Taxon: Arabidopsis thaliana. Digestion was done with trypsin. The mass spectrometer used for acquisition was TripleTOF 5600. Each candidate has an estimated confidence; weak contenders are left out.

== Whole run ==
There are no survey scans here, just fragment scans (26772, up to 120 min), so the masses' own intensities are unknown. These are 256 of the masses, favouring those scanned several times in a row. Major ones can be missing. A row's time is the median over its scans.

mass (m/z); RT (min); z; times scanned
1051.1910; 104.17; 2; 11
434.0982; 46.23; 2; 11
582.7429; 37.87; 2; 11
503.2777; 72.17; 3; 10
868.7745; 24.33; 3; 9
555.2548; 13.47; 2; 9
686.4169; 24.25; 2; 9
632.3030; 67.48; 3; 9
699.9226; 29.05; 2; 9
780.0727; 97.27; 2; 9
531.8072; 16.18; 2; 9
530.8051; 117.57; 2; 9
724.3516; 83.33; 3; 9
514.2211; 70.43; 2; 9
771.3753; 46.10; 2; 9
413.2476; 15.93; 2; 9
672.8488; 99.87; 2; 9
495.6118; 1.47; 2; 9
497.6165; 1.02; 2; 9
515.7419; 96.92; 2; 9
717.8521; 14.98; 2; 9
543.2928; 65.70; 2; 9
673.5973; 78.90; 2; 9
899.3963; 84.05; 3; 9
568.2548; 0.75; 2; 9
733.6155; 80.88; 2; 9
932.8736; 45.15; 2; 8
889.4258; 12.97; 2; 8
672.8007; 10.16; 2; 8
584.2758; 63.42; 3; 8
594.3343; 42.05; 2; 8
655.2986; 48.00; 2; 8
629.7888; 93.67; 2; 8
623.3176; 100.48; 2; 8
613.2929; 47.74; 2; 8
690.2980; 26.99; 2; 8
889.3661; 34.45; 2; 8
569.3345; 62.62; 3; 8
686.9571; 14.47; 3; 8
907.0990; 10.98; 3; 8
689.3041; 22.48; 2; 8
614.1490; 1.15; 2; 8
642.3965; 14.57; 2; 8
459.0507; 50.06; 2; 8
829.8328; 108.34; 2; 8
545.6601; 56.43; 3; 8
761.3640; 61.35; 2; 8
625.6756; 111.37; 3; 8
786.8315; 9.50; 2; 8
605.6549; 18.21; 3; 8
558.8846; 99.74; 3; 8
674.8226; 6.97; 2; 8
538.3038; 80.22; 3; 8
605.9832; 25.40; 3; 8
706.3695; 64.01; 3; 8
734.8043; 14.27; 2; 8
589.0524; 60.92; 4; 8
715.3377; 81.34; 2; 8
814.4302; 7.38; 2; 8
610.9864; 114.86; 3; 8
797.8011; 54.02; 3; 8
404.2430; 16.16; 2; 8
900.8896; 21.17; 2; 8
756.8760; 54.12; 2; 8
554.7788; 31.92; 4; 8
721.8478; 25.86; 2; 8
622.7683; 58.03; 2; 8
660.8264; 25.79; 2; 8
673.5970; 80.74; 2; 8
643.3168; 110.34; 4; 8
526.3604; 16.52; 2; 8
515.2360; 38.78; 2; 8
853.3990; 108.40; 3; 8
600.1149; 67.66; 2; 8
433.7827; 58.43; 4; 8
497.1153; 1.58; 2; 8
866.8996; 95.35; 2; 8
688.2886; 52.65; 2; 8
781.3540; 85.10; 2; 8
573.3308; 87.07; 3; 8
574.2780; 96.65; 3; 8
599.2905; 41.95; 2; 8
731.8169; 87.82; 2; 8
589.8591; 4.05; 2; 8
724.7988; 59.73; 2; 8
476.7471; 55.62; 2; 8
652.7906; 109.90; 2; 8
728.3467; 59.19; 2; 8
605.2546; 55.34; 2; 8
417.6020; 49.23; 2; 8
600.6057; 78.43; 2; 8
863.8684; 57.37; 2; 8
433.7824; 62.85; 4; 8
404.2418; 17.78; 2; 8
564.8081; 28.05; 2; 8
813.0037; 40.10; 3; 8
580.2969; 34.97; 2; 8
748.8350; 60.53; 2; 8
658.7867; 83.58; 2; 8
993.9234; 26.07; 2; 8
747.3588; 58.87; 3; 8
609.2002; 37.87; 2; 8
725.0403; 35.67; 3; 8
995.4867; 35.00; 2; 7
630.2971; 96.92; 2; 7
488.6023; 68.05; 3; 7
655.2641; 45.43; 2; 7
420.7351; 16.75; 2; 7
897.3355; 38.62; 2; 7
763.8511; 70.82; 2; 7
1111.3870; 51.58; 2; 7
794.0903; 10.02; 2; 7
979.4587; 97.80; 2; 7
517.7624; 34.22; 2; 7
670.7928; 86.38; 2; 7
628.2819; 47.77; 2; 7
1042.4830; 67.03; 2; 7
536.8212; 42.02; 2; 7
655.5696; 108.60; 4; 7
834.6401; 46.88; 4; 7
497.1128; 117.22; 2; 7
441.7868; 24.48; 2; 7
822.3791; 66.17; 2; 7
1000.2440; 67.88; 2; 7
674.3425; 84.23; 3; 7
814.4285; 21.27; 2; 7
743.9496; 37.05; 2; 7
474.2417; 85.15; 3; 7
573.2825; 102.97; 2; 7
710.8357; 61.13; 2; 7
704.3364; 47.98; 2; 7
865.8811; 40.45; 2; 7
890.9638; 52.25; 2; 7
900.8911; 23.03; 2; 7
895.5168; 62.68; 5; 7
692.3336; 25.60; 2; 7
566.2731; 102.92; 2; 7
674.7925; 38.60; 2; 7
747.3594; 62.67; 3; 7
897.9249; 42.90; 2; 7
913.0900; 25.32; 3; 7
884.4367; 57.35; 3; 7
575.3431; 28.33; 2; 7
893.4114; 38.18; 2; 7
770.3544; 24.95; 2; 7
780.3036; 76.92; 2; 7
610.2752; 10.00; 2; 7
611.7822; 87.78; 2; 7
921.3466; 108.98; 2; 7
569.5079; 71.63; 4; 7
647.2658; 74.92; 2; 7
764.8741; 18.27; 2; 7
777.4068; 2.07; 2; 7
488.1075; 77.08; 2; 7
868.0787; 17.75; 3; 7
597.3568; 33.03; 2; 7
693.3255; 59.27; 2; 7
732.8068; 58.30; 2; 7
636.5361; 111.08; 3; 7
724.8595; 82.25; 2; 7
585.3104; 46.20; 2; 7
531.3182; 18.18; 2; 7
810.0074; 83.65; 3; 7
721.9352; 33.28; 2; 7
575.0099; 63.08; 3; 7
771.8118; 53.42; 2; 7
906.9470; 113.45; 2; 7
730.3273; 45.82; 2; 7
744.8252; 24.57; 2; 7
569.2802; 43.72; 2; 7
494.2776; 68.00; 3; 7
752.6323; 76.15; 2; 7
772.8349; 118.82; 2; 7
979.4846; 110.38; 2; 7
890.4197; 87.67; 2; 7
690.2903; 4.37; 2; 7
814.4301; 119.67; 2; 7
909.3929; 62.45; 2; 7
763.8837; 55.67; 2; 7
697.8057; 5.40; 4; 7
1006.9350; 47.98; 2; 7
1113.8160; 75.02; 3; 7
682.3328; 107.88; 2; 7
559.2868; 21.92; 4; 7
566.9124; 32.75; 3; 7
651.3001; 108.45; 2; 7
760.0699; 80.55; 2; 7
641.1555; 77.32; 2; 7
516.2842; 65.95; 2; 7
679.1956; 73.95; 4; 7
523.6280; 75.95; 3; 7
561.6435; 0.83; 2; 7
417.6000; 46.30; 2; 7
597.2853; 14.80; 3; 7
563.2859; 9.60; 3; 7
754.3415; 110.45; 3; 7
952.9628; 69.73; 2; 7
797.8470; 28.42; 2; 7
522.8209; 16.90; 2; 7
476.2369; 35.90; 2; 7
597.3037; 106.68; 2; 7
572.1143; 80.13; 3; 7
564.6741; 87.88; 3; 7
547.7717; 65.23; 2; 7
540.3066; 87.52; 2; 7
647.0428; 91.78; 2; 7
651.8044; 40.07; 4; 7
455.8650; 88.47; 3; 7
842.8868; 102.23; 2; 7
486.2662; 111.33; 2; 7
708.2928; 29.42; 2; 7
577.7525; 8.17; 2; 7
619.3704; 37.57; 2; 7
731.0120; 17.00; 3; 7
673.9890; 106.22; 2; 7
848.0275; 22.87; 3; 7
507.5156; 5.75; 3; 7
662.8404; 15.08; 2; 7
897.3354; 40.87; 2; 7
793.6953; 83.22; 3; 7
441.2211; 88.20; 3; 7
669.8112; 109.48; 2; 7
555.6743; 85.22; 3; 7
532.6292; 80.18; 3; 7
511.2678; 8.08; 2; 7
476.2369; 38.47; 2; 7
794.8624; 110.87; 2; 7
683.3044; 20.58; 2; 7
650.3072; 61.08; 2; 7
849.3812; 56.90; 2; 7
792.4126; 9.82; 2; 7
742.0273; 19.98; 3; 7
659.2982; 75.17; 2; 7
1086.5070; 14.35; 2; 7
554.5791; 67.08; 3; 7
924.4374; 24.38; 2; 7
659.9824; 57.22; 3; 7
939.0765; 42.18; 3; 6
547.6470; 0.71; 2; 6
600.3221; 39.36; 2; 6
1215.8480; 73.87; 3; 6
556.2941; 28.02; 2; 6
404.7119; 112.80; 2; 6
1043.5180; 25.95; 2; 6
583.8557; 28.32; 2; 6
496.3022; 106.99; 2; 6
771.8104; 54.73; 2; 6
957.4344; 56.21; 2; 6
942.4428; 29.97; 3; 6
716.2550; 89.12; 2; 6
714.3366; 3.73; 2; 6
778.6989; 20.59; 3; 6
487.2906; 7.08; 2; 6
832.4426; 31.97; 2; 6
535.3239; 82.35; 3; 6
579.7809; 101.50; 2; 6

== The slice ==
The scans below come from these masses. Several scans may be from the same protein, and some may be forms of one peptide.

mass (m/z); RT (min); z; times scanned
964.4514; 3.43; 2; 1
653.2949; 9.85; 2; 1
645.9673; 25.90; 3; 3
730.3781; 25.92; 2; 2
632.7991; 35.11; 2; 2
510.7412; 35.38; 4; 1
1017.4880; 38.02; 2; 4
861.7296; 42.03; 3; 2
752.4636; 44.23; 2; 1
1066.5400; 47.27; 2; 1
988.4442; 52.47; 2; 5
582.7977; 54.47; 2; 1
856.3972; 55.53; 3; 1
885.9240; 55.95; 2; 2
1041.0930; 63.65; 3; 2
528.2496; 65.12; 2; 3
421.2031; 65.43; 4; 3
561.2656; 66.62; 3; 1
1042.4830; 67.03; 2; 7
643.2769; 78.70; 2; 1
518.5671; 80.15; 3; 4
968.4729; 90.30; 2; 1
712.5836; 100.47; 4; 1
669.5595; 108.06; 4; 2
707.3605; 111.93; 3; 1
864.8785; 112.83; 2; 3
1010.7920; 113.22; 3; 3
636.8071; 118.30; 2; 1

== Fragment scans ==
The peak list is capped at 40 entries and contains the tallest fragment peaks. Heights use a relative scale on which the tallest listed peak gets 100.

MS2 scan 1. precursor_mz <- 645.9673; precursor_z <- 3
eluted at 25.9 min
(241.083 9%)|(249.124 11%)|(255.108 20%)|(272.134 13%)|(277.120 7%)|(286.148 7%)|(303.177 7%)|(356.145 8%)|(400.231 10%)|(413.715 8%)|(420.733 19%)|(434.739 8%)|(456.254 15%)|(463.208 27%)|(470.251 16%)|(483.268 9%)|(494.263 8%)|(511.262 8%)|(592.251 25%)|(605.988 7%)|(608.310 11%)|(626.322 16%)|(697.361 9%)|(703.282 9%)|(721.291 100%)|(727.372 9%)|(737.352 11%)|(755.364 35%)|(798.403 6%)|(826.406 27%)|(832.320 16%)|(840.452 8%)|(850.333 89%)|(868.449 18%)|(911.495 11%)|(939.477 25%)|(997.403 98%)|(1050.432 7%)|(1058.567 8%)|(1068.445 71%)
Peak identities:
y2 +QR: 303.177
y3 +C[Carbamidomethyl]: 463.208
y4 +E: 592.251
y5 +E: 721.291
y6 +E: 850.333
y7 +F: 997.403
y8 +A: 1068.445
b2 +DR: 272.134
b3 +K: 400.231
b5 +PE: 626.322
b6 +E: 755.364
b7 +I: 868.449
b8 +A: 939.477
b8 2+: 470.251
b10 2+ +FE: 608.310
b12 2+ +EE: 737.352
y2-NH3: 286.148
y5-H2O: 703.282
y6-H2O: 832.320
y8-H2O: 1050.432
b2-NH3: 255.108
a6: 727.372
a7: 840.452
a8: 911.495
internal FE-CO: 249.124
internal FE: 277.120
internal PEE: 356.145
Top hit: DRKPEEIAFEEEC[Carbamidomethyl]QR (0.99)

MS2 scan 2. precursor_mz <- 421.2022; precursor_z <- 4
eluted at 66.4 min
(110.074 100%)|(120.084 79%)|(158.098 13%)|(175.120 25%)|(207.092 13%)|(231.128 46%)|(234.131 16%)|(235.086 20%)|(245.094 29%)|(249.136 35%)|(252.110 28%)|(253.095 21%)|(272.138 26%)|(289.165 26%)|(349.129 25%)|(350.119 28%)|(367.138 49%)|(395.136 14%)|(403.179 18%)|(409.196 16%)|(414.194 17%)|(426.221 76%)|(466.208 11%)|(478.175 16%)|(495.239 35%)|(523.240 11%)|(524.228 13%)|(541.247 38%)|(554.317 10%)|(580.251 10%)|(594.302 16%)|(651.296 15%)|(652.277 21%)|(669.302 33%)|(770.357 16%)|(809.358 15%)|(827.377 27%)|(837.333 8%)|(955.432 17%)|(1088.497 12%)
Peak identities:
y1 +R: 175.120
y2 +N: 289.165
y3 +H: 426.221
y4 +D: 541.247
y5 +Q: 669.302
y6 +T: 770.357
y7 +G: 827.377
y7 2+: 414.194
y9 +NF: 1088.497
b4: 495.239
b5 +V: 594.302
y2-NH3: 272.138
y3-NH3: 409.196
y4-H2O: 523.240
y4-NH3: 524.228
y5-H2O: 651.296
y5-NH3: 652.277
y7-H2O: 809.358
b2-NH3: 249.136
internal HN: 252.110
internal DH: 253.095
internal HND: 367.138
internal HNDV: 466.208
Top hit: KHNDVNFGTQDHNR (0.99)

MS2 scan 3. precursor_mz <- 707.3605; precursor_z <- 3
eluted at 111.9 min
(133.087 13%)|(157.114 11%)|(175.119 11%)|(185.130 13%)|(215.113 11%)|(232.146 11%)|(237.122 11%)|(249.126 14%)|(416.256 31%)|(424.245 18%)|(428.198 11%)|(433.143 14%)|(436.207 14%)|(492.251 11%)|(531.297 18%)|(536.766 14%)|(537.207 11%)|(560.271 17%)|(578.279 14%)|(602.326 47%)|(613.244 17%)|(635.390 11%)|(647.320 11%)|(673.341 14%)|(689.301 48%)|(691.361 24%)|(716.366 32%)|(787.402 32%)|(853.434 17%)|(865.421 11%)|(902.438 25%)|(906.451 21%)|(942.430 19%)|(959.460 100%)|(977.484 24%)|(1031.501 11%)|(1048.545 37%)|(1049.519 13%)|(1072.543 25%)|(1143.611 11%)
Peak identities:
y1 +R: 175.119
y4 +AIG: 416.256
y5 +D: 531.297
y6 +A: 602.326
y7 +N: 716.366
y8 +A: 787.402
y9 +D: 902.438
y10 +G: 959.460
y11 +L: 1072.543
y11 2+: 536.766
y17 2+: 853.434
b2 +LA: 185.130
b5 +ETY: 578.279
b6 +L: 691.361
b8 +SQ: 906.451
b9 +A: 977.484
b10 +A: 1048.545
y2-NH3: 215.113
y10-NH3: 942.430
b5-H2O: 560.271
b10-NH3: 1031.501
b11-H2O: 1143.611
Top hit: LAETYLSQAALGDANADAIGR (0.99)

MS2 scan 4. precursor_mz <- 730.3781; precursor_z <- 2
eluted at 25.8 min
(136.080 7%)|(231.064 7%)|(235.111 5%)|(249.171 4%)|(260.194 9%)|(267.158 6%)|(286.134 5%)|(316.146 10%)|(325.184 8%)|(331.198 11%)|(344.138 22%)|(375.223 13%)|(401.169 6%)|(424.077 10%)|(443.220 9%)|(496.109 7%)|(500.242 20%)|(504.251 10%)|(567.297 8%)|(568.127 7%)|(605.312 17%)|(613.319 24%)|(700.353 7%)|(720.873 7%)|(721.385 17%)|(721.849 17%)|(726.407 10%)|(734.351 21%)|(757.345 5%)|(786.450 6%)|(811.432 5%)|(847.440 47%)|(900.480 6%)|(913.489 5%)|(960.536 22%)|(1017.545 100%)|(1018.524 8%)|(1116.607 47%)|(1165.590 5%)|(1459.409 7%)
Peak identities:
y2 +IK: 260.194
y3 +D: 375.223
y5 +TE: 605.312
y6 +E: 734.351
y7 +L: 847.440
y8 +I: 960.536
y9 +G: 1017.545
y10 +V: 1116.607
b2 +DD: 231.064
b4 +IV: 443.220
b5 +G: 500.242
b6 +I: 613.319
b7 +L: 726.407
a3: 316.146
precursor-H2O 2+: 721.385
Top hit: DDIVGILETEDIK (0.99)

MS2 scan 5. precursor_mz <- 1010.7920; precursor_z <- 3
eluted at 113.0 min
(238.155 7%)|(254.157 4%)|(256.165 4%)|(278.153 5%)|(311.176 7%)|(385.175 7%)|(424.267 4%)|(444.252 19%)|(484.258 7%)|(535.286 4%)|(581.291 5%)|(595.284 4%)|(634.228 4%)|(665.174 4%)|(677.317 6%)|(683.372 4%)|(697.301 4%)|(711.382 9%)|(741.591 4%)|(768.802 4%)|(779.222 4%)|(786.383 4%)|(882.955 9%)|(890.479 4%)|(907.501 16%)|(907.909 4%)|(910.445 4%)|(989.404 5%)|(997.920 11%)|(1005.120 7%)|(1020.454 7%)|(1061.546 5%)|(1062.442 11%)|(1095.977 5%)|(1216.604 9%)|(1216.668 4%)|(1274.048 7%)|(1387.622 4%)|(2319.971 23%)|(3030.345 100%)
Peak identities:
y4: 444.252
y11: 1216.604
y17 2+: 1062.442
y19 +PV: 2319.971
y21 2+ +NL: 1274.048
y23 2+ +QV: 1387.622
b5: 484.258
b7 +NL: 711.382
b9 +PV: 907.501
b9-NH3: 890.479
precursor-NH3 3+: 1005.120
precursor: 3030.345
internal DPTA: 385.175
Top hit: GAQQVNLPVPEGC[Glutathione]TDPVAENFDPTAR (0.35) or none of these (0.65)

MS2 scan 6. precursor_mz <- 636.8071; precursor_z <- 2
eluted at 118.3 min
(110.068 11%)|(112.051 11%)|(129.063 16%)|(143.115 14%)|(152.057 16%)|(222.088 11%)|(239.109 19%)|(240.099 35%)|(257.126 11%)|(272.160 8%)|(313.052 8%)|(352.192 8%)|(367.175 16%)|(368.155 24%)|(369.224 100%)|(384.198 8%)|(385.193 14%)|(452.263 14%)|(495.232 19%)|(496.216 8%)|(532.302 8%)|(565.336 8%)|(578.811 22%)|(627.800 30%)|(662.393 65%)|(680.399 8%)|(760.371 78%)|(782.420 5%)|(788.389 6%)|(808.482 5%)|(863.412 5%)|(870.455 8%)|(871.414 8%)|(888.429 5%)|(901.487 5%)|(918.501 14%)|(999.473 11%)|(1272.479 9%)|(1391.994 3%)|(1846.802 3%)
Peak identities:
y3 +PPR: 369.224
y6 +PLT[Phospho]: 760.371
y7 +Q: 888.429
b2 +QQ: 257.126
y3-NH3: 352.192
y4-H3PO4: 452.263
y5-H3PO4: 565.336
y6-H3PO4: 662.393
y7-NH3: 871.414
y8-H3PO4: 918.501
y8-NH3: 999.473
b2-NH3: 240.099
b3-H2O: 367.175
b3-NH3: 368.155
b4-H2O: 495.232
b4-NH3: 496.216
precursor-H2O 2+: 627.800
Top hit: QQQQPLT[Phospho]PPR (0.99)

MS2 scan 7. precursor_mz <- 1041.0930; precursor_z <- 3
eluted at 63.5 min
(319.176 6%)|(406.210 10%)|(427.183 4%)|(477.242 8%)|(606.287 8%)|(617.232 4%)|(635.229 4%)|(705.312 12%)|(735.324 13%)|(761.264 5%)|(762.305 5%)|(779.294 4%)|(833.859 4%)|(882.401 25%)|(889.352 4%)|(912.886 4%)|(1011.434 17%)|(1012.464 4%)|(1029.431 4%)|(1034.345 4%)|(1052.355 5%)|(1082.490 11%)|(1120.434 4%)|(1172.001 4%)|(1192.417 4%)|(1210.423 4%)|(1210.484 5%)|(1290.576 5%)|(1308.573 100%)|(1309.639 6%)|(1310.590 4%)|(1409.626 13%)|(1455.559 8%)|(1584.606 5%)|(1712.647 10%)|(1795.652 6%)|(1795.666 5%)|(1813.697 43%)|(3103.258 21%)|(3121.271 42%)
Peak identities:
y3 +GSR: 319.176
y4 +S: 406.210
y5 +A: 477.242
y6 +E: 606.287
y7 +E: 735.324
y8 +F: 882.401
y9 +E: 1011.434
y10 +A: 1082.490
y12 +PE: 1308.573
y13 +T: 1409.626
y13 2+: 705.312
y15 2+ +EQ: 833.859
y17 2+ +GT: 912.886
y23 2+: 1172.001
b8: 635.229
b10 +GS: 779.294
b15: 1210.423
b18 +SGT: 1455.559
b19 +E: 1584.606
b20 +Q: 1712.647
b21 +T: 1813.697
y12-H2O: 1290.576
b10-H2O: 761.264
b13-H2O: 1034.345
b15-H2O: 1192.417
b21-H2O: 1795.666
precursor: 3121.271
internal PEAE: 427.183
Top hit: GSGSSGSDGSSGEGTSGTEQTPEAEFEEASGSR (0.99)

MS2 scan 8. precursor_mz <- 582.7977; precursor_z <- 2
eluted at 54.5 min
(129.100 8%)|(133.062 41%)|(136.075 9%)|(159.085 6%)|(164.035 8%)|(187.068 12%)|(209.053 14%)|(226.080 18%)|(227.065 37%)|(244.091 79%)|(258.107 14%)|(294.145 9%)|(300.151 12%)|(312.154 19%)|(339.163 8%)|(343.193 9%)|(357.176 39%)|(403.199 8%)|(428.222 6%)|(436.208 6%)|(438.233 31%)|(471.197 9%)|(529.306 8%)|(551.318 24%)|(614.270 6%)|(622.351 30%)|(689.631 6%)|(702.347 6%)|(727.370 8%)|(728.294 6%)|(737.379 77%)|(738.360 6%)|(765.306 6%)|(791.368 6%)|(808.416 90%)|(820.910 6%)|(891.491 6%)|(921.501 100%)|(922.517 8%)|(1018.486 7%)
Peak identities:
y3 +YQK: 438.233
y4 +L: 551.318
y5 +A: 622.351
y6 +D: 737.379
y7 +A: 808.416
y8 +L: 921.501
b2 +DQ: 244.091
b3 +L: 357.176
b4 +A: 428.222
b6 +DA: 614.270
b7 +L: 727.370
b9 +YQ: 1018.486
b2-H2O: 226.080
b2-NH3: 227.065
b3-H2O: 339.163
internal ADA: 258.107
imm(Y): 136.075
Top hit: DQLADALYQK (0.99)

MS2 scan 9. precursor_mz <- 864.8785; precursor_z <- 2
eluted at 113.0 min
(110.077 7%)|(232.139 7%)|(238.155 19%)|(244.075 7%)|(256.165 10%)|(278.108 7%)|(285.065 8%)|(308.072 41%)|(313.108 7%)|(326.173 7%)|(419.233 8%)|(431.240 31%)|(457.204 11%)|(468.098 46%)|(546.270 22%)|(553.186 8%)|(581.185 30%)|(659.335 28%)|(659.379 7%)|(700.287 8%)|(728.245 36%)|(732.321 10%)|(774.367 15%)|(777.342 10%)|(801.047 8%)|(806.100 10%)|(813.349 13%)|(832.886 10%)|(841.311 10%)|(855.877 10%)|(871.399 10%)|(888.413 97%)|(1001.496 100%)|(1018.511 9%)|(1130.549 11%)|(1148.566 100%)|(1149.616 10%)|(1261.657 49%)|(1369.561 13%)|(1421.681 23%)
Peak identities:
y2 +GR: 232.139
y5 +AGA: 431.240
y6 +D: 546.270
y7 +L: 659.335
y8 +D: 774.367
y9 +N: 888.413
y10 +I: 1001.496
y11 +F: 1148.566
y12 +L: 1261.657
y13 +C[Carbamidomethyl]: 1421.681
b2 +M[Oxidation]C[Carbamidomethyl]: 308.072
b3 +C[Carbamidomethyl]: 468.098
b4 +L: 581.185
b5 +F: 728.245
b11: 1369.561
y9-NH3: 871.399
y11-H2O: 1130.549
b2-CH4SO: 244.075
b6-CH4SO: 777.342
precursor-H2O 2+: 855.877
Top hit: M[Oxidation]C[Carbamidomethyl]C[Carbamidomethyl]LFINDLDAGAGR (0.99)

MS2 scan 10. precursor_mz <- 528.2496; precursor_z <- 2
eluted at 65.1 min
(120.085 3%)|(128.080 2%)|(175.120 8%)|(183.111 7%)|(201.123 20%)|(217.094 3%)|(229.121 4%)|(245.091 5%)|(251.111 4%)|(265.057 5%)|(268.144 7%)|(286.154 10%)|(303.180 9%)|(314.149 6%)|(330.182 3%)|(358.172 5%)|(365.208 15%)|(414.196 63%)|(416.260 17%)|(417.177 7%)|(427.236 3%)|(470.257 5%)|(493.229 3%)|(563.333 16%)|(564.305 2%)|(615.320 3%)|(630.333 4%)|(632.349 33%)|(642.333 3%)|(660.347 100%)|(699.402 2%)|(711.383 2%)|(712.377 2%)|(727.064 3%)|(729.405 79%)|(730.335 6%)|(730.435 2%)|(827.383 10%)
Peak identities:
y1 +R: 175.120
y2 +Q: 303.180
y3 +I: 416.260
y4 +F: 563.333
y5 +S[Phospho]: 730.335
y6 +P: 827.383
y6 2+: 414.196
b2 +EV: 229.121
y2-NH3: 286.154
y5-H3PO4: 632.349
y6-H3PO4: 729.405
y6-H3PO4 2+: 365.208
a2: 201.123
Top hit: EVPS[Phospho]FIQR (0.99)

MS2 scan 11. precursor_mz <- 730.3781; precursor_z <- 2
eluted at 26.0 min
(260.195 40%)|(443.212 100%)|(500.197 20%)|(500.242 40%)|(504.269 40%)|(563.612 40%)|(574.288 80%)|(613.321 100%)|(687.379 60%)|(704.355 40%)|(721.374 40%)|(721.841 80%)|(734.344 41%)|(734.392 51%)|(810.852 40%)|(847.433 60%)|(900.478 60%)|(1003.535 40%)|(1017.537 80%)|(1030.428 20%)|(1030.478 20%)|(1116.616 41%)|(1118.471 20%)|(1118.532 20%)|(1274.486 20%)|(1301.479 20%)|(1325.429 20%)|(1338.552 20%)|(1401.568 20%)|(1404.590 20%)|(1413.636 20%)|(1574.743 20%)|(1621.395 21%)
The same precursor as scan 4 and at about the same time. Shared peaks include that scan's b4, b5, b6, y2, y6, y7, y9 and y10.
Peak identities:
y2 +IK: 260.195
y4 +ED: 504.269
y6 +ET: 734.344
y7 +L: 847.433
y9 +GI: 1017.537
y10 +V: 1116.616
b4: 443.212
b5 +G: 500.242
b6 +I: 613.321
precursor-H2O 2+: 721.374
Top hit: DDIVGILETEDIK (0.99)

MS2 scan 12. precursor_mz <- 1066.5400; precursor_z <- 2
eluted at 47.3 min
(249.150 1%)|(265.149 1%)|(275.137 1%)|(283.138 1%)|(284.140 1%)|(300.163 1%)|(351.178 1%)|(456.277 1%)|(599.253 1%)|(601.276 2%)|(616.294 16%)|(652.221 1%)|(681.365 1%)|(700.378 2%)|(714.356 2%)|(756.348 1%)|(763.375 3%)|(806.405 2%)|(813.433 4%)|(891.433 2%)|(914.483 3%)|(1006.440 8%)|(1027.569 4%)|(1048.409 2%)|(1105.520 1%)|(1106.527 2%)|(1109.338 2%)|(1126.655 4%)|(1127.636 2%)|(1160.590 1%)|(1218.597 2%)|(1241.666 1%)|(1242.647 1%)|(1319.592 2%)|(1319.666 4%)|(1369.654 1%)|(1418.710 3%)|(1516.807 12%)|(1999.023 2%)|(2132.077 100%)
Peak identities:
y6: 616.294
y7 +F: 763.375
y8 +Q: 891.433
y9 +D: 1006.440
y10 +V: 1105.520
y11 +L: 1218.597
y12 +T: 1319.666
y13 +V: 1418.710
b5: 601.276
b6 +I: 714.356
b7 +V: 813.433
b8 +T: 914.483
b9 +L: 1027.569
b10 +V: 1126.655
b11 +D: 1241.666
b13 +QF: 1516.807
b18: 1999.023
precursor: 2132.077
internal PGQ: 283.138
Top hit: IKDEDIVTLVDQFPGQSID (0.99)

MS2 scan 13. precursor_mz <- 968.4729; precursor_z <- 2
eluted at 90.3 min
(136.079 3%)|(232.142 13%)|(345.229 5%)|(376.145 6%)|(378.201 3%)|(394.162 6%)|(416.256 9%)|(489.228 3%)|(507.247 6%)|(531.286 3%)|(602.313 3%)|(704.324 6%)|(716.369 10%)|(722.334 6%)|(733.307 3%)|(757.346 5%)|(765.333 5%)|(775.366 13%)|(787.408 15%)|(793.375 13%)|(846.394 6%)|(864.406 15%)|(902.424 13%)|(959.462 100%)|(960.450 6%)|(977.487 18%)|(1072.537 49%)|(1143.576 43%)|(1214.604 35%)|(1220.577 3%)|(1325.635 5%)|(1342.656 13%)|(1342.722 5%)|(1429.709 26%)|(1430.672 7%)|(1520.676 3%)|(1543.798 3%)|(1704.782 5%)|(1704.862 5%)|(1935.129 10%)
Relative to scan 3, the neutral mass is about 184.13 Da lighter. Recurring here: that scan's y4, y5, y7, y8, y9, y10 and y11. Moved by the same mass: that scan's b5 to 394.162 (b3 here), b8 to 722.334 (b6 here), b10 to 864.406 (b8 here).
Peak identities:
y2 +GR: 232.142
y3 +I: 345.229
y4 +A: 416.256
y5 +D: 531.286
y7 +NA: 716.369
y8 +A: 787.408
y9 +D: 902.424
y10 +G: 959.462
y11 +L: 1072.537
y12 +A: 1143.576
y13 +A: 1214.604
y14 +Q: 1342.656
y15 +S: 1429.709
b3 +ETY: 394.162
b4 +L: 507.247
b6 +SQ: 722.334
b7 +A: 793.375
b8 +A: 864.406
b9 +L: 977.487
b12 +GDA: 1220.577
b15 +NAD: 1520.676
b17 +AI: 1704.782
y14-NH3: 1325.635
b3-H2O: 376.145
b4-H2O: 489.228
b6-H2O: 704.324
b7-H2O: 775.366
b8-H2O: 846.394
b9-NH3: 960.450
internal TYL: 378.201
Top hit: ETYLSQAALGDANADAIGR (0.99)

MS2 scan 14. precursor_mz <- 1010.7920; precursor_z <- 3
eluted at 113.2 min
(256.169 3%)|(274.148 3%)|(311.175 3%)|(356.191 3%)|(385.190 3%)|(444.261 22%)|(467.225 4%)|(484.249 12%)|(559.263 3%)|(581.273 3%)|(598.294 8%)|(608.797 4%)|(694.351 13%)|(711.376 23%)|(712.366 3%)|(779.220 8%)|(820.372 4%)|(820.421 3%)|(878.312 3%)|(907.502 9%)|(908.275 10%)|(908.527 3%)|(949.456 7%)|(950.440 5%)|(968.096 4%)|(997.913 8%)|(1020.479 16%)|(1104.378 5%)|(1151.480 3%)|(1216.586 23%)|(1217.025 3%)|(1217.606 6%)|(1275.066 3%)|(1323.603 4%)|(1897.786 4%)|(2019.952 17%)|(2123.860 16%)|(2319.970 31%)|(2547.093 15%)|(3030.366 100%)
Peak identities:
y4: 444.261
y8: 949.456
y9 +A: 1020.479
y11 +PV: 1216.586
y11 2+: 608.797
y15: 1897.786
y17 +PE: 2123.860
y19 +PV: 2319.970
y20 2+ +L: 1217.025
y21 +N: 2547.093
y22 2+ +V: 1323.603
y24 3+ +QQ: 968.096
b4: 385.190
b5 +V: 484.249
b6 +N: 598.294
b7 +L: 711.376
b9 +PV: 907.502
y19-H2O 2+: 1151.480
b5-NH3: 467.225
b6-NH3: 581.273
b7-NH3: 694.351
precursor: 3030.366
internal QQV: 356.191
internal PEGC[Glutathione]TD: 908.275
Top hit: GAQQVNLPVPEGC[Glutathione]TDPVAENFDPTAR (0.35) or none of these (0.65)

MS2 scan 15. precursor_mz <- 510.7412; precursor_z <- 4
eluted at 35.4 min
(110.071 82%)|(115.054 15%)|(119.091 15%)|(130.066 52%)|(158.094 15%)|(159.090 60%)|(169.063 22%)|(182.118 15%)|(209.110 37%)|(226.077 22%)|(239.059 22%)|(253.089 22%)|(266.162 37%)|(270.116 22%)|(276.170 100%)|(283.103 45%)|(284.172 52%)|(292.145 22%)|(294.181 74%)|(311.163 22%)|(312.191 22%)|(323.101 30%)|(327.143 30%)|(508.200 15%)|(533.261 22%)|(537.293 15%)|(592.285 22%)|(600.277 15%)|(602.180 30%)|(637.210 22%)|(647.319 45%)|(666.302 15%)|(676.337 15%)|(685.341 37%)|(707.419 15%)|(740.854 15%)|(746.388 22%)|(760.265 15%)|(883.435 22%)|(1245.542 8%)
Peak identities:
y2 +HK: 284.172
y5 +FTD: 647.319
y6 +V: 746.388
y7 +H: 883.435
y11 2+: 685.341
y2-H2O: 266.162
y9-NH3 2+: 533.261
y11-H2O 2+: 676.337
y12-NH3 2+: 740.854
b2-H2O: 169.063
b3-H2O: 283.103
imm(H): 110.071
imm(W): 159.090
Top hit: EGNQNQWTQAHVFTDHK (0.90)

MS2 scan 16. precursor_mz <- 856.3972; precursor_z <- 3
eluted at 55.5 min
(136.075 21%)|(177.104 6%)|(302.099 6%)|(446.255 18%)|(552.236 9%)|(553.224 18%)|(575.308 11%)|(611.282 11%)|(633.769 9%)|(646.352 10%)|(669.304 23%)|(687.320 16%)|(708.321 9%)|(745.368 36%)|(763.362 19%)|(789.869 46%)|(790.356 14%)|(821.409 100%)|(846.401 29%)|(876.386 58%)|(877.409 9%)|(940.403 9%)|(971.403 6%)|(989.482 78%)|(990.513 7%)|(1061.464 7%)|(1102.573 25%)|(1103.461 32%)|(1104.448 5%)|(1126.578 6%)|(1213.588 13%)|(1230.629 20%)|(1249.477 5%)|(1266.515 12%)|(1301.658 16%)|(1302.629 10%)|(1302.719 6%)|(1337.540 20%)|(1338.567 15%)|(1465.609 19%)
Peak identities:
y4: 446.255
y5 +E: 575.308
y6 +A: 646.352
y8 +DD: 876.386
y9 +I: 989.482
y10 +L: 1102.573
y11 +Q: 1230.629
y12 +A: 1301.658
b9: 940.403
b10 +Y: 1103.461
b10 2+: 552.236
b11 +Y: 1266.515
b11 2+: 633.769
b12 +A: 1337.540
b13 +Q: 1465.609
b14 2+ +L: 789.869
b15 2+ +I: 846.401
b19 2+: 1061.464
y11-NH3: 1213.588
b11-NH3: 1249.477
internal DDA: 302.099
imm(Y): 136.075
Top hit: NLGHTGDMNYYAQLIDDAEGLEK (0.90)

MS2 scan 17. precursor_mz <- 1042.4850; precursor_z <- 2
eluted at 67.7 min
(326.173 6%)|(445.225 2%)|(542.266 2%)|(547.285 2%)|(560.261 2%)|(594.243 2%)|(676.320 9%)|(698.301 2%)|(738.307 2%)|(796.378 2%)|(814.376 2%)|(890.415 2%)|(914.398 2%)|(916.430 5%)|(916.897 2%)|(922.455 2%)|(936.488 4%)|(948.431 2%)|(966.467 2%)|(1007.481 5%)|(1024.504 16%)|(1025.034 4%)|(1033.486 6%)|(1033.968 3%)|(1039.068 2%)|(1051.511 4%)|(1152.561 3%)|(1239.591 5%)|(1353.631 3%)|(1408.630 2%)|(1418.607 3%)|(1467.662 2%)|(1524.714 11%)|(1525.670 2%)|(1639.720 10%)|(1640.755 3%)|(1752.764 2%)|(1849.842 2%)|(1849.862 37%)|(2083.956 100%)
Peak identities:
y4: 547.285
y5 +E: 676.320
y7 +FI: 936.488
y8 +D: 1051.511
y9 +T: 1152.561
y10 +S: 1239.591
y11 +N: 1353.631
y12 +N: 1467.662
y13 +G: 1524.714
y14 +D: 1639.720
y16 +PL: 1849.862
b5: 560.261
b13: 1408.630
y16-H2O 2+: 916.430
b5-H2O: 542.266
b9-H2O: 914.398
precursor-H2O 2+: 1033.486
precursor-NH3 2+: 1033.968
precursor: 2083.956
internal PLD: 326.173
Top hit: SFPLDGNNSTDFIEDWVK (0.99)

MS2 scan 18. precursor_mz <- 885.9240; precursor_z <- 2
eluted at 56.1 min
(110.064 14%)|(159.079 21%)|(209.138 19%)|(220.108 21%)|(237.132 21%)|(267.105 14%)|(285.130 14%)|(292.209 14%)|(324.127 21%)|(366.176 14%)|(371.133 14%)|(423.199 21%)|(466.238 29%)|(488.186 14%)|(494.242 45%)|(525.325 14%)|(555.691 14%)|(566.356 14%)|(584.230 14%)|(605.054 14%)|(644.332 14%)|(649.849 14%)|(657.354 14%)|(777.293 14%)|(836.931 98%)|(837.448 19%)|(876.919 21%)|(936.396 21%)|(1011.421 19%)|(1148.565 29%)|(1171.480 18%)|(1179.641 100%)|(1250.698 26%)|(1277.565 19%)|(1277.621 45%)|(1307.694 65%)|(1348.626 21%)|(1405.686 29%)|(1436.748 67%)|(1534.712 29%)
Peak identities:
y11: 1277.621
y12 +A: 1348.626
y13 +G: 1405.686
y14 +E: 1534.712
b2 +VH: 237.132
b3 +E: 366.176
b4 +G: 423.199
b5 +A: 494.242
b9: 936.396
b11 +VL: 1148.565
y11-H3PO4: 1179.641
y12-H3PO4: 1250.698
y13-H3PO4: 1307.694
y14-H3PO4: 1436.748
a2: 209.138
a5: 466.238
precursor-H3PO4 2+: 836.931
precursor-H2O 2+: 876.919
Top hit: VHEGAPDTEVLLAS[Phospho]PR (0.90)

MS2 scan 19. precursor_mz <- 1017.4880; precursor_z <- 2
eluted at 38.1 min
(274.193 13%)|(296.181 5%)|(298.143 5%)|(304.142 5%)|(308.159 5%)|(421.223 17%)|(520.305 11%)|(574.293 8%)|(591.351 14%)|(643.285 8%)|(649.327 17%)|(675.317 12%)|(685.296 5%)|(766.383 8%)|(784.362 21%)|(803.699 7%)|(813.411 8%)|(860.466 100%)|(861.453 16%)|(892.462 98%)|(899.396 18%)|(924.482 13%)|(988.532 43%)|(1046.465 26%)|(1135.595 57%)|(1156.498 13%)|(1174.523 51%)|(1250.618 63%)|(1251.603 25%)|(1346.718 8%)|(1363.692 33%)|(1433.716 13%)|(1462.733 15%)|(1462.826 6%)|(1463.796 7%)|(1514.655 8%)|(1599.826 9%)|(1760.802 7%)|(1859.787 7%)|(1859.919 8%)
Peak identities:
y8: 860.466
y9 +Q: 988.532
y10 +F: 1135.595
y11 +D: 1250.618
y12 +L: 1363.692
y14 +HV: 1599.826
y16 2+ +PS: 892.462
b7: 784.362
b8 +D: 899.396
b9 +F: 1046.465
b10 +Q: 1174.523
b14: 1514.655
b16 +FV: 1760.802
b10-H2O: 1156.498
internal PSHV: 421.223
internal PSHVLD: 649.327
Top hit: VC[Trioxidation]PSHVLDFQPGDAFVVR (0.85) or none of these (0.15)

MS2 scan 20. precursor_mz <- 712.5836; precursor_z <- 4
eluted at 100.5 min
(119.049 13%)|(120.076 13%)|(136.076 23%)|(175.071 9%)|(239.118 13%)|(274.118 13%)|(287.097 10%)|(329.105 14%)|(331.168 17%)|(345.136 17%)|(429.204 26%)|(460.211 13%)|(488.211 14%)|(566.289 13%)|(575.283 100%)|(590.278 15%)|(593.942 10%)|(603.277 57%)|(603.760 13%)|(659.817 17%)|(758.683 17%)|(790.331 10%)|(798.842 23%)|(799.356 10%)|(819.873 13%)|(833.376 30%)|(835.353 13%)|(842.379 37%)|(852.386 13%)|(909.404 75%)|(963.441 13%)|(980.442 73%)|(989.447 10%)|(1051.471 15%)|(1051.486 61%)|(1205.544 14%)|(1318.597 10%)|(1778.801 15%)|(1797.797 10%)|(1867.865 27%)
Peak identities:
y4: 575.283
y6 +NY: 852.386
y7 +G: 909.404
y8 +A: 980.442
y9 +A: 1051.486
b5: 429.204
b12: 1205.544
b12 2+: 603.277
b13 +L: 1318.597
b13 2+: 659.817
b15 2+ +YD: 798.842
b16 2+ +S: 842.379
b18 +IA: 1867.865
y3-H2O: 460.211
y6-NH3: 835.353
b15-NH3 2+: 790.331
b16-H2O 2+: 833.376
b17-H2O: 1778.801
b20-H2O 2+: 989.447
imm(Y): 136.076
Top hit: VGGTNHSHATQDLYDSIAAGNYPEW[Oxidation]K (0.35) or none of these (0.65)

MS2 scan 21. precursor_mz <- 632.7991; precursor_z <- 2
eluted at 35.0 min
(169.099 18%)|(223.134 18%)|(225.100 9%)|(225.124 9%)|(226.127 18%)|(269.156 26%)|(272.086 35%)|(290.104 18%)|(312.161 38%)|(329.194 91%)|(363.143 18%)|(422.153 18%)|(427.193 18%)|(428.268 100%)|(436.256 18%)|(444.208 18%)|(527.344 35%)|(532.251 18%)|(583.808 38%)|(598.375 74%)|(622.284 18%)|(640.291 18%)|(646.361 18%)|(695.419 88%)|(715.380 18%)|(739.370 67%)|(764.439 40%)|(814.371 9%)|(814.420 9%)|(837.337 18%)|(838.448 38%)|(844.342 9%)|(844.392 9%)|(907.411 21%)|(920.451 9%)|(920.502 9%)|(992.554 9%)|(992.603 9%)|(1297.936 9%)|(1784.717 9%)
Peak identities:
y3 +PGR: 329.194
y4 +V: 428.268
y6 +AV: 598.375
y7 +P: 695.419
b8: 837.337
y3-NH3: 312.161
y8-H3PO4: 764.439
y8-H2O: 844.392
y10-H3PO4: 992.554
b3-H2O: 272.086
b7-H3PO4: 640.291
b8-H3PO4: 739.370
precursor-H3PO4 2+: 583.808
internal PA: 169.099
Top hit: SSDLS[Phospho]PAVVPGR (0.99)

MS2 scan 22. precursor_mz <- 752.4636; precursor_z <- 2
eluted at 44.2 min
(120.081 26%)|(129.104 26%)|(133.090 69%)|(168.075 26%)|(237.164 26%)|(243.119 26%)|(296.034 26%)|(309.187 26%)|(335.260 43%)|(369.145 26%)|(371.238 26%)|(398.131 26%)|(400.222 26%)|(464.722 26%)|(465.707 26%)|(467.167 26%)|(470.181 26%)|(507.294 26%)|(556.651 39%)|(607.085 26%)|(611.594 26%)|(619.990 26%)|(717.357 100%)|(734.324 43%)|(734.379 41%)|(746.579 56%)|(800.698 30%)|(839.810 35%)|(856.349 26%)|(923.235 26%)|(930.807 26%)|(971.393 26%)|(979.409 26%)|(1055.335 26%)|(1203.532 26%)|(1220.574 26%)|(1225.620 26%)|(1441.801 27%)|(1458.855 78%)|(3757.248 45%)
Peak identities: -
Top hit: no peptide assigned

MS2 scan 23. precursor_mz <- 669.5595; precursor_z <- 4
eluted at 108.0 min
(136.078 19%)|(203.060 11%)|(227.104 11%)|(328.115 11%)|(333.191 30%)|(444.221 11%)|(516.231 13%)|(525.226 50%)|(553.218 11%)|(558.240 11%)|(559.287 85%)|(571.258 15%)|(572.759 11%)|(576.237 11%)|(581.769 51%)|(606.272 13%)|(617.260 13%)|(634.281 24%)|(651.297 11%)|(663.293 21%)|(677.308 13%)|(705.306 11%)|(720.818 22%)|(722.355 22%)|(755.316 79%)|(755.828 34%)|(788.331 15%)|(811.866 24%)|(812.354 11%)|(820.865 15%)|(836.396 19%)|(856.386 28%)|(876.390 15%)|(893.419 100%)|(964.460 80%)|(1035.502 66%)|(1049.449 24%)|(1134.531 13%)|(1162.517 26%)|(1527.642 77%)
Peak identities:
y2 +WK: 333.191
y4 +PE: 559.287
y5 +Y: 722.355
y6 +N: 836.396
y7 +G: 893.419
y8 +A: 964.460
y9 +A: 1035.502
b6: 634.281
b7 +A: 705.306
b10 +TQD: 1049.449
b10 2+: 525.226
b11 +L: 1162.517
b11 2+: 581.769
b12 2+ +Y: 663.293
b13 2+ +D: 720.818
b14 +S: 1527.642
b15 2+ +I: 820.865
b16 2+ +A: 856.386
b16 3+: 571.258
y3-H2O: 444.221
y7-NH3: 876.390
b8-H2O: 788.331
b11-H2O 2+: 572.759
b14-H2O 2+: 755.316
b14-NH3 2+: 755.828
b15-H2O 2+: 811.866
b15-NH3 2+: 812.354
a6: 606.272
a7: 677.308
a11: 1134.531
internal PE: 227.104
imm(Y): 136.078
Top hit: GTNHSHATQDLYDSIAAGNYPEWK (0.99)

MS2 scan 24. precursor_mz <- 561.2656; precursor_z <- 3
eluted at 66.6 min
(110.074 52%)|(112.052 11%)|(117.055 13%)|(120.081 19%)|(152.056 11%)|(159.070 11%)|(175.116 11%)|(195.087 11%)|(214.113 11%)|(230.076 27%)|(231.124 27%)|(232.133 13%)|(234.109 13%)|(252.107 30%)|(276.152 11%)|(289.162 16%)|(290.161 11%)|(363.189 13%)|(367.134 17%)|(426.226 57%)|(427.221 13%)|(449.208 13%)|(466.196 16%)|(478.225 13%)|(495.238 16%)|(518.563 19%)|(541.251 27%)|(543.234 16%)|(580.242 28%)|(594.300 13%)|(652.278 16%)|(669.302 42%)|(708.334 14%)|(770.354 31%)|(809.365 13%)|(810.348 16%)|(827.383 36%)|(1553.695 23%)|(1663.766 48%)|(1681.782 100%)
The same neutral mass as scan 2, in a different charge state and at about the same time. The peaks in common include scan 2's b5, y1, y2, y3, y4, y5, y6 and y7.
Peak identities:
y1 +R: 175.116
y2 +N: 289.162
y3 +H: 426.226
y4 +D: 541.251
y5 +Q: 669.302
y6 +T: 770.354
y7 +G: 827.383
y13: 1553.695
y13 3+: 518.563
b4: 495.238
b5 +V: 594.300
b6 +N: 708.334
y5-NH3: 652.278
y7-H2O: 809.365
y7-NH3: 810.348
precursor: 1681.782
internal ND: 230.076
internal HN: 252.107
internal HND: 367.134
imm(H): 110.074
imm(F): 120.081
Top hit: KHNDVNFGTQDHNR (0.99)

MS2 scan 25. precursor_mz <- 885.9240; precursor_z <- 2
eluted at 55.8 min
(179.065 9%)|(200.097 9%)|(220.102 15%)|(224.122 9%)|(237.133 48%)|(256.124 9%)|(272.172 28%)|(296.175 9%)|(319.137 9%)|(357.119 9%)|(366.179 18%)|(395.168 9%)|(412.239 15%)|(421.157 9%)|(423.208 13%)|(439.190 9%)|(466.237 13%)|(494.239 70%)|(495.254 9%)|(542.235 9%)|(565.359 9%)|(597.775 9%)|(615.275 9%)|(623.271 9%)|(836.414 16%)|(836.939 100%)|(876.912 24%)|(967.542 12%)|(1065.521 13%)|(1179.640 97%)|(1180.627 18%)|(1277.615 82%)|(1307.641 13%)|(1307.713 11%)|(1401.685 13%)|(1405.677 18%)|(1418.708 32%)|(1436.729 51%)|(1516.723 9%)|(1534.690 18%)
Same precursor as scan 18 and at about the same time. Shared peaks include scan 18's b2, b3, b5, y11, y13 and y14.
Peak identities:
y2 +PR: 272.172
y9: 1065.521
y11 +PD: 1277.615
y13 +GA: 1405.677
y14 +E: 1534.690
b2 +VH: 237.133
b3 +E: 366.179
b5 +GA: 494.239
y3-H2O: 421.157
y9-H3PO4: 967.542
y11-H3PO4: 1179.640
y13-H3PO4: 1307.713
y14-H3PO4: 1436.729
y14-H2O: 1516.723
b14-H3PO4: 1401.685
precursor-H3PO4 2+: 836.939
precursor-H2O 2+: 876.912
internal HEGA: 395.168
Top hit: VHEGAPDTEVLLAS[Phospho]PR (0.90)

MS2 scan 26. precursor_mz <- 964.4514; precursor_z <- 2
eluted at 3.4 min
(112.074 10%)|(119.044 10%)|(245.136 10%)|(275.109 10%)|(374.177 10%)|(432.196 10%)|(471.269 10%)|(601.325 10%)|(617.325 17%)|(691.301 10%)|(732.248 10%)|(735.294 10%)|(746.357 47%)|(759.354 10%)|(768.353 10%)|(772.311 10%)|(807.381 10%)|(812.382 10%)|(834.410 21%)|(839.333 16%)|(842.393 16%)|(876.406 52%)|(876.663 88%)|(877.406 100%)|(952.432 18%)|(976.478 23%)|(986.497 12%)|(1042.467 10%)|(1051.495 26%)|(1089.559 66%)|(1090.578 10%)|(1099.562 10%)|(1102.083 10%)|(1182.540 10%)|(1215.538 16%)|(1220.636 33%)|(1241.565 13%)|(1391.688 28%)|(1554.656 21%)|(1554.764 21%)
Peak identities:
y5: 617.325
y6 +E: 746.357
y7 +M: 877.406
y8 +V: 976.478
y9 +L: 1089.559
y12 +GNM: 1391.688
y14 2+ +EY: 842.393
b2 +LM: 245.136
b3 +E: 374.177
b7: 839.333
b8 +L: 952.432
b9 +V: 1051.495
b10 +M: 1182.540
Top hit: LMEYGNMLVMEQENVK (0.99)

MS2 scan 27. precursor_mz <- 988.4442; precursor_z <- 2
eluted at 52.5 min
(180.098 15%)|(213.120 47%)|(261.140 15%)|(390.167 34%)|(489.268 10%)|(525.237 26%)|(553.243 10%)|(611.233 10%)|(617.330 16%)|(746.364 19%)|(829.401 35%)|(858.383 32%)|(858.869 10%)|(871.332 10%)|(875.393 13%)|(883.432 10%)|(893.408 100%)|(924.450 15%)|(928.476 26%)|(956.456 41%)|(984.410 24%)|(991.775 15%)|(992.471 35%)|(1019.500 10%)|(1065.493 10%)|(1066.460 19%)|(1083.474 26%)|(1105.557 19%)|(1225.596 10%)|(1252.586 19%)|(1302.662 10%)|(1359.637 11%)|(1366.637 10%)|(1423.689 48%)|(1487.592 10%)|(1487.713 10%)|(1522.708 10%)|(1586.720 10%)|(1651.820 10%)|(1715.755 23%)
Peak identities:
y4: 489.268
y5 +Q: 617.330
y6 +E: 746.364
y7 +M[Oxidation]: 893.408
y8 +V: 992.471
y9 +L: 1105.557
b7: 871.332
b8 +L: 984.410
b9 +V: 1083.474
b12 +M[Oxidation]EQ: 1487.592
y7-CH4SO: 829.401
y7-H2O: 875.393
y8-CH4SO: 928.476
b9-H2O: 1065.493
b9-NH3: 1066.460
Top hit: LMEYGNM[Dioxidation]LVM[Oxidation]EQENVK (0.25) or LM[Dioxidation]EYGNMLVM[Oxidation]EQENVK (0.10) or none of these (0.65)
These differ only in where the modification sits.

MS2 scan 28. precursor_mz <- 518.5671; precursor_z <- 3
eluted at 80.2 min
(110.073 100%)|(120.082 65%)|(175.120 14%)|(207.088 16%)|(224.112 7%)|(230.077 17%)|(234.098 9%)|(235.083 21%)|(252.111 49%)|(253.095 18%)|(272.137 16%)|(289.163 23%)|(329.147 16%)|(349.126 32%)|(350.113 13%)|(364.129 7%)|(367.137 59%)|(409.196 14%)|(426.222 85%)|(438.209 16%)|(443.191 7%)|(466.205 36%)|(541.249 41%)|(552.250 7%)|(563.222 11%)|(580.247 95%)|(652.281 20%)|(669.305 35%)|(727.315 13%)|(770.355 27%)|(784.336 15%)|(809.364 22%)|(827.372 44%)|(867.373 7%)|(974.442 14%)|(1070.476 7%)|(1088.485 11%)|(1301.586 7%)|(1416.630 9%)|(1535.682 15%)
Compared with scan 24, this peptide measures about 128.10 Da lighter. The peaks in common include that scan's y1, y2, y3, y4, y5, y6 and y7. Moved by the same mass: that scan's b4 to 367.137 (b3 here), b5 to 466.205 (b4 here), b6 to 580.247 (b5 here).
Peak identities:
y1 +R: 175.120
y2 +N: 289.163
y3 +H: 426.222
y4 +D: 541.249
y5 +Q: 669.305
y6 +T: 770.355
y7 +G: 827.372
y8 +F: 974.442
y9 +N: 1088.485
y12 +NDV: 1416.630
b2 +HN: 252.111
b3 +D: 367.137
b4 +V: 466.205
b5 +N: 580.247
b6 +F: 727.315
b7 +G: 784.336
b8 2+ +T: 443.191
y2-NH3: 272.137
y3-NH3: 409.196
y5-NH3: 652.281
y7-H2O: 809.364
y9-H2O: 1070.476
b2-H2O: 234.098
b2-NH3: 235.083
b3-H2O: 349.126
b3-NH3: 350.113
b5-NH3: 563.222
b8-H2O: 867.373
a2: 224.112
a4: 438.209
a5: 552.250
internal ND: 230.077
internal DH: 253.095
internal NDV: 329.147
imm(H): 110.073
imm(F): 120.082
Top hit: HNDVNFGTQDHNR (0.99)

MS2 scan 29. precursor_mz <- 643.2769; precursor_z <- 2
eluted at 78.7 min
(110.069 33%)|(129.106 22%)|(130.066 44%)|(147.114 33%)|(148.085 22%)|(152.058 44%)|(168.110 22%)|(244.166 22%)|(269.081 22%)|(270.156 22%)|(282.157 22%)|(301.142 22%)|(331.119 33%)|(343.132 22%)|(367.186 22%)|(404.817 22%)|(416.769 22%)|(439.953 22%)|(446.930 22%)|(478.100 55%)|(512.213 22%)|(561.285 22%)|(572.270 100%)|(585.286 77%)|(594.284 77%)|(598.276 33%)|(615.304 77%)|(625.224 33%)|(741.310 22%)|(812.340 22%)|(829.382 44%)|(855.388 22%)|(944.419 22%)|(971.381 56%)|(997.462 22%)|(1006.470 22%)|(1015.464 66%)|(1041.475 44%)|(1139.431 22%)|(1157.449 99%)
Peak identities:
y1 +K: 147.114
y2 +P: 244.166
y4 +TS[Phospho]: 512.213
y8: 971.381
y9 +W: 1157.449
b9: 1139.431
b8-H3PO4: 944.419
b9-H3PO4: 1041.475
precursor-H3PO4 2+: 594.284
Top hit: KWNSEETS[Phospho]PK (0.50) or KWNS[Phospho]EETSPK (0.35) or KWNSEET[Phospho]SPK (0.15)
These differ only in where the modification sits.

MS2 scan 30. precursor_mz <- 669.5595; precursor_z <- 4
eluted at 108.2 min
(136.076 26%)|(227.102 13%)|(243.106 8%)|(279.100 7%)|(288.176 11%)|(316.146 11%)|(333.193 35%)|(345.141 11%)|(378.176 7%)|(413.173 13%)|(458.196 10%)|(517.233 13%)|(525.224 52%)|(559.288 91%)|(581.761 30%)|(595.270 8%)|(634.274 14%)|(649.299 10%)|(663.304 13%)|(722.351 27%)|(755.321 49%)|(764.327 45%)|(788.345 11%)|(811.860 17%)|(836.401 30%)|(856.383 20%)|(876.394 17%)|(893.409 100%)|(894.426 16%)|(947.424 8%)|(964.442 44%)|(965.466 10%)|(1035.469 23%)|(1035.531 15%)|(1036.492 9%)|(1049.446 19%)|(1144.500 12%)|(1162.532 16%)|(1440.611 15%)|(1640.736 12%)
The same precursor as scan 23 and at about the same time. The peaks in common include scan 23's b12 2+, b16 2+, y2, y4, y5, y6, y7 and y8.
Peak identities:
y2 +WK: 333.193
y4 +PE: 559.288
y5 +Y: 722.351
y6 +N: 836.401
y7 +G: 893.409
y8 +A: 964.442
b6: 634.274
b10: 1049.446
b10 2+: 525.224
b11 +L: 1162.532
b11 2+: 581.761
b12 2+ +Y: 663.304
b13 +D: 1440.611
b14 2+ +S: 764.327
b15 +I: 1640.736
b16 2+ +A: 856.383
y7-NH3: 876.394
y8-NH3: 947.424
b8-H2O: 788.345
b11-H2O: 1144.500
b14-H2O 2+: 755.321
b15-H2O 2+: 811.860
internal PE: 227.102
internal YD: 279.100
internal TQD: 345.141
imm(Y): 136.076
Top hit: GTNHSHATQDLYDSIAAGNYPEWK (0.99)

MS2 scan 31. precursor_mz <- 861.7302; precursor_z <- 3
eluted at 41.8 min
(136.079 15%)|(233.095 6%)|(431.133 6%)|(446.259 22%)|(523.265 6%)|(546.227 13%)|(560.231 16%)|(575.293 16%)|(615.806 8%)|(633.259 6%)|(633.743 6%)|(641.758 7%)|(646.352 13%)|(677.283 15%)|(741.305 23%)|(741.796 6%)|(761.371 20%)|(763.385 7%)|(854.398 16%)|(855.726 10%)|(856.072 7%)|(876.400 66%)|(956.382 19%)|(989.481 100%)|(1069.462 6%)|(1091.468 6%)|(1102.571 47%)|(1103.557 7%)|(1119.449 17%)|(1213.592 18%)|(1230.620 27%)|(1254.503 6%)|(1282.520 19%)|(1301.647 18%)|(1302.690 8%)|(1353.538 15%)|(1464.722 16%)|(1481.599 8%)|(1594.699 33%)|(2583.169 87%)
Compared with scan 16, this peptide measures about 16.00 Da heavier. Recurring here: scan 16's y4, y5, y6, y8, y9, y10, y11 and y12. Moved by the same mass, divided by the ion's charge: scan 16's b9 to 956.382, b10 to 1119.449, b10 2+ to 560.231, b11 to 1282.520, b11 2+ to 641.758.
Peak identities:
y4: 446.259
y5 +E: 575.293
y6 +A: 646.352
y7 +D: 761.371
y8 +D: 876.400
y9 +I: 989.481
y10 +L: 1102.571
y11 +Q: 1230.620
y11 2+: 615.806
y12 +A: 1301.647
y13 +Y: 1464.722
b5: 523.265
b9: 956.382
b10 +Y: 1119.449
b10 2+: 560.231
b11 +Y: 1282.520
b11 2+: 641.758
b12 +A: 1353.538
b12 2+: 677.283
b13 +Q: 1481.599
b13 2+: 741.305
b14 +L: 1594.699
b15 2+ +I: 854.398
b19 2+: 1069.462
y11-NH3: 1213.592
b11-NH3 2+: 633.259
precursor-H2O 3+: 855.726
precursor: 2583.169
Top hit: NLGHTGDM[Oxidation]NYYAQLIDDAEGLEK (0.99)

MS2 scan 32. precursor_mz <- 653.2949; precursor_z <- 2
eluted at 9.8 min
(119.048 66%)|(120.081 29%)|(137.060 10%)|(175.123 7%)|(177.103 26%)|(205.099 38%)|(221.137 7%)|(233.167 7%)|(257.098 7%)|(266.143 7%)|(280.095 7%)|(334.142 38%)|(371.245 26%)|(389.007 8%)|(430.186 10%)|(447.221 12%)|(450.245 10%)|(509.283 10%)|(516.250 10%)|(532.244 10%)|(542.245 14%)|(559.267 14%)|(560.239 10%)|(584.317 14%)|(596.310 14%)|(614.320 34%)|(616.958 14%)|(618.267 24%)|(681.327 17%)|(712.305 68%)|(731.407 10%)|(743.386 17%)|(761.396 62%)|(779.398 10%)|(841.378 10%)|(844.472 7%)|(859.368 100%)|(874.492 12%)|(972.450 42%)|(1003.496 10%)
Peak identities:
y3 +PVR: 371.245
y6 +SSS[Phospho]: 712.305
y7 +F: 859.368
y7 2+: 430.186
y8 +L: 972.450
b2 +GF: 205.099
b3 +E: 334.142
b4 +L: 447.221
b6 +FS: 681.327
y6-H3PO4: 614.320
y7-H3PO4: 761.396
y8-H3PO4: 874.492
y9-H2O 2+: 542.245
a2: 177.103
imm(F): 120.081
Top hit: GFELFSSS[Phospho]PVR (0.80) or GFELFSS[Phospho]SPVR (0.15) or GFELFS[Phospho]SSPVR (0.05)
These differ only in where the modification sits.

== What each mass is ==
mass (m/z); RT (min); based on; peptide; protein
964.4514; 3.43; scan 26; LMEYGNMLVMEQENVK; RCA
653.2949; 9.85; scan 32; GFELFSSS[Phospho]PVR (site uncertain); OBE4
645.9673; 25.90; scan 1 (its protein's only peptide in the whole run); DRKPEEIAFEEEC[Carbamidomethyl]QR; Signal recognition particle subunit SRP68 (A0A654GEA1) (rests on one peptide)
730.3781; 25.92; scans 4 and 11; DDIVGILETEDIK; CPN20
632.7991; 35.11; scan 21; SSDLS[Phospho]PAVVPGR; NUA
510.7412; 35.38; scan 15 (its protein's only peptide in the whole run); EGNQNQWTQAHVFTDHK; SEC13A (rests on one peptide)
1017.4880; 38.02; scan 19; VC[Trioxidation]PSHVLDFQPGDAFVVR; BCA1
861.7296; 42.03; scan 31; NLGHTGDM[Oxidation]NYYAQLIDDAEGLEK; IMPA1
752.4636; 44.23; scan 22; unlabelled; -
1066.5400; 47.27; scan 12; IKDEDIVTLVDQFPGQSID; RCA
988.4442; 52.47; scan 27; LMEYGNM[Dioxidation]LVM[Oxidation]EQENVK (only a guess); RCA, if the peptide is right
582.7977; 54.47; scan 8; DQLADALYQK; TPP2
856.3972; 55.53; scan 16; NLGHTGDMNYYAQLIDDAEGLEK; IMPA1
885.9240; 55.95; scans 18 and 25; VHEGAPDTEVLLAS[Phospho]PR; DCAF1
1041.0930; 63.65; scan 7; GSGSSGSDGSSGEGTSGTEQTPEAEFEEASGSR; HSP70-9
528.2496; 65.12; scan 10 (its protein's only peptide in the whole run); EVPS[Phospho]FIQR; PLC2 (rests on one peptide)
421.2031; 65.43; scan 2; KHNDVNFGTQDHNR; BGLU18
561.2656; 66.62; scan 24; KHNDVNFGTQDHNR; BGLU18
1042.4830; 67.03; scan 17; SFPLDGNNSTDFIEDWVK; BCA1 (or a close relative)
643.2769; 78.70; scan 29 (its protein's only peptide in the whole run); KWNSEETS[Phospho]PK (site uncertain); CIP7 (rests on one peptide)
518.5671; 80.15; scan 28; HNDVNFGTQDHNR; BGLU18
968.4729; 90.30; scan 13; ETYLSQAALGDANADAIGR; RCA
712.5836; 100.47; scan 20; VGGTNHSHATQDLYDSIAAGNYPEW[Oxidation]K (only a guess); CAT2, if the peptide is right
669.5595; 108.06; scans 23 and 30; GTNHSHATQDLYDSIAAGNYPEWK; CAT2
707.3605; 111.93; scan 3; LAETYLSQAALGDANADAIGR; RCA
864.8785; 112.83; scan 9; M[Oxidation]C[Carbamidomethyl]C[Carbamidomethyl]LFINDLDAGAGR; RCA
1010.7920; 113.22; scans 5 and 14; GAQQVNLPVPEGC[Glutathione]TDPVAENFDPTAR (only a guess); RCA, if the peptide is right
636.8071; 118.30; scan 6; QQQQPLT[Phospho]PPR; Putative extensin (Q9ZNU3)

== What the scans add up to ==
- Scans 2, 24 and 28: 2 peptides of Beta-D-glucopyranosyl abscisate beta-glucosidase (BGLU18, Q9SE50). These scans cover residues 432-445 of its 528 residues.
- Scans 3, 9, 12, 13 and 26: 5 peptides of Ribulose bisphosphate carboxylase/oxygenase activase, chloroplastic (RCA, P10896). These scans cover residues 222-236, 325-343, 393-408 and 412-432 of its 474 residues. Scans 5, 14 and 27 may belong here too.
- Scans 17 and 19: 2 peptides of Beta carbonic anhydrase 1, chloroplastic (BCA1, P27140). These scans cover residues 172-189 and 238-255 of its 347 residues. 1 of the peptides could also come from a close relative.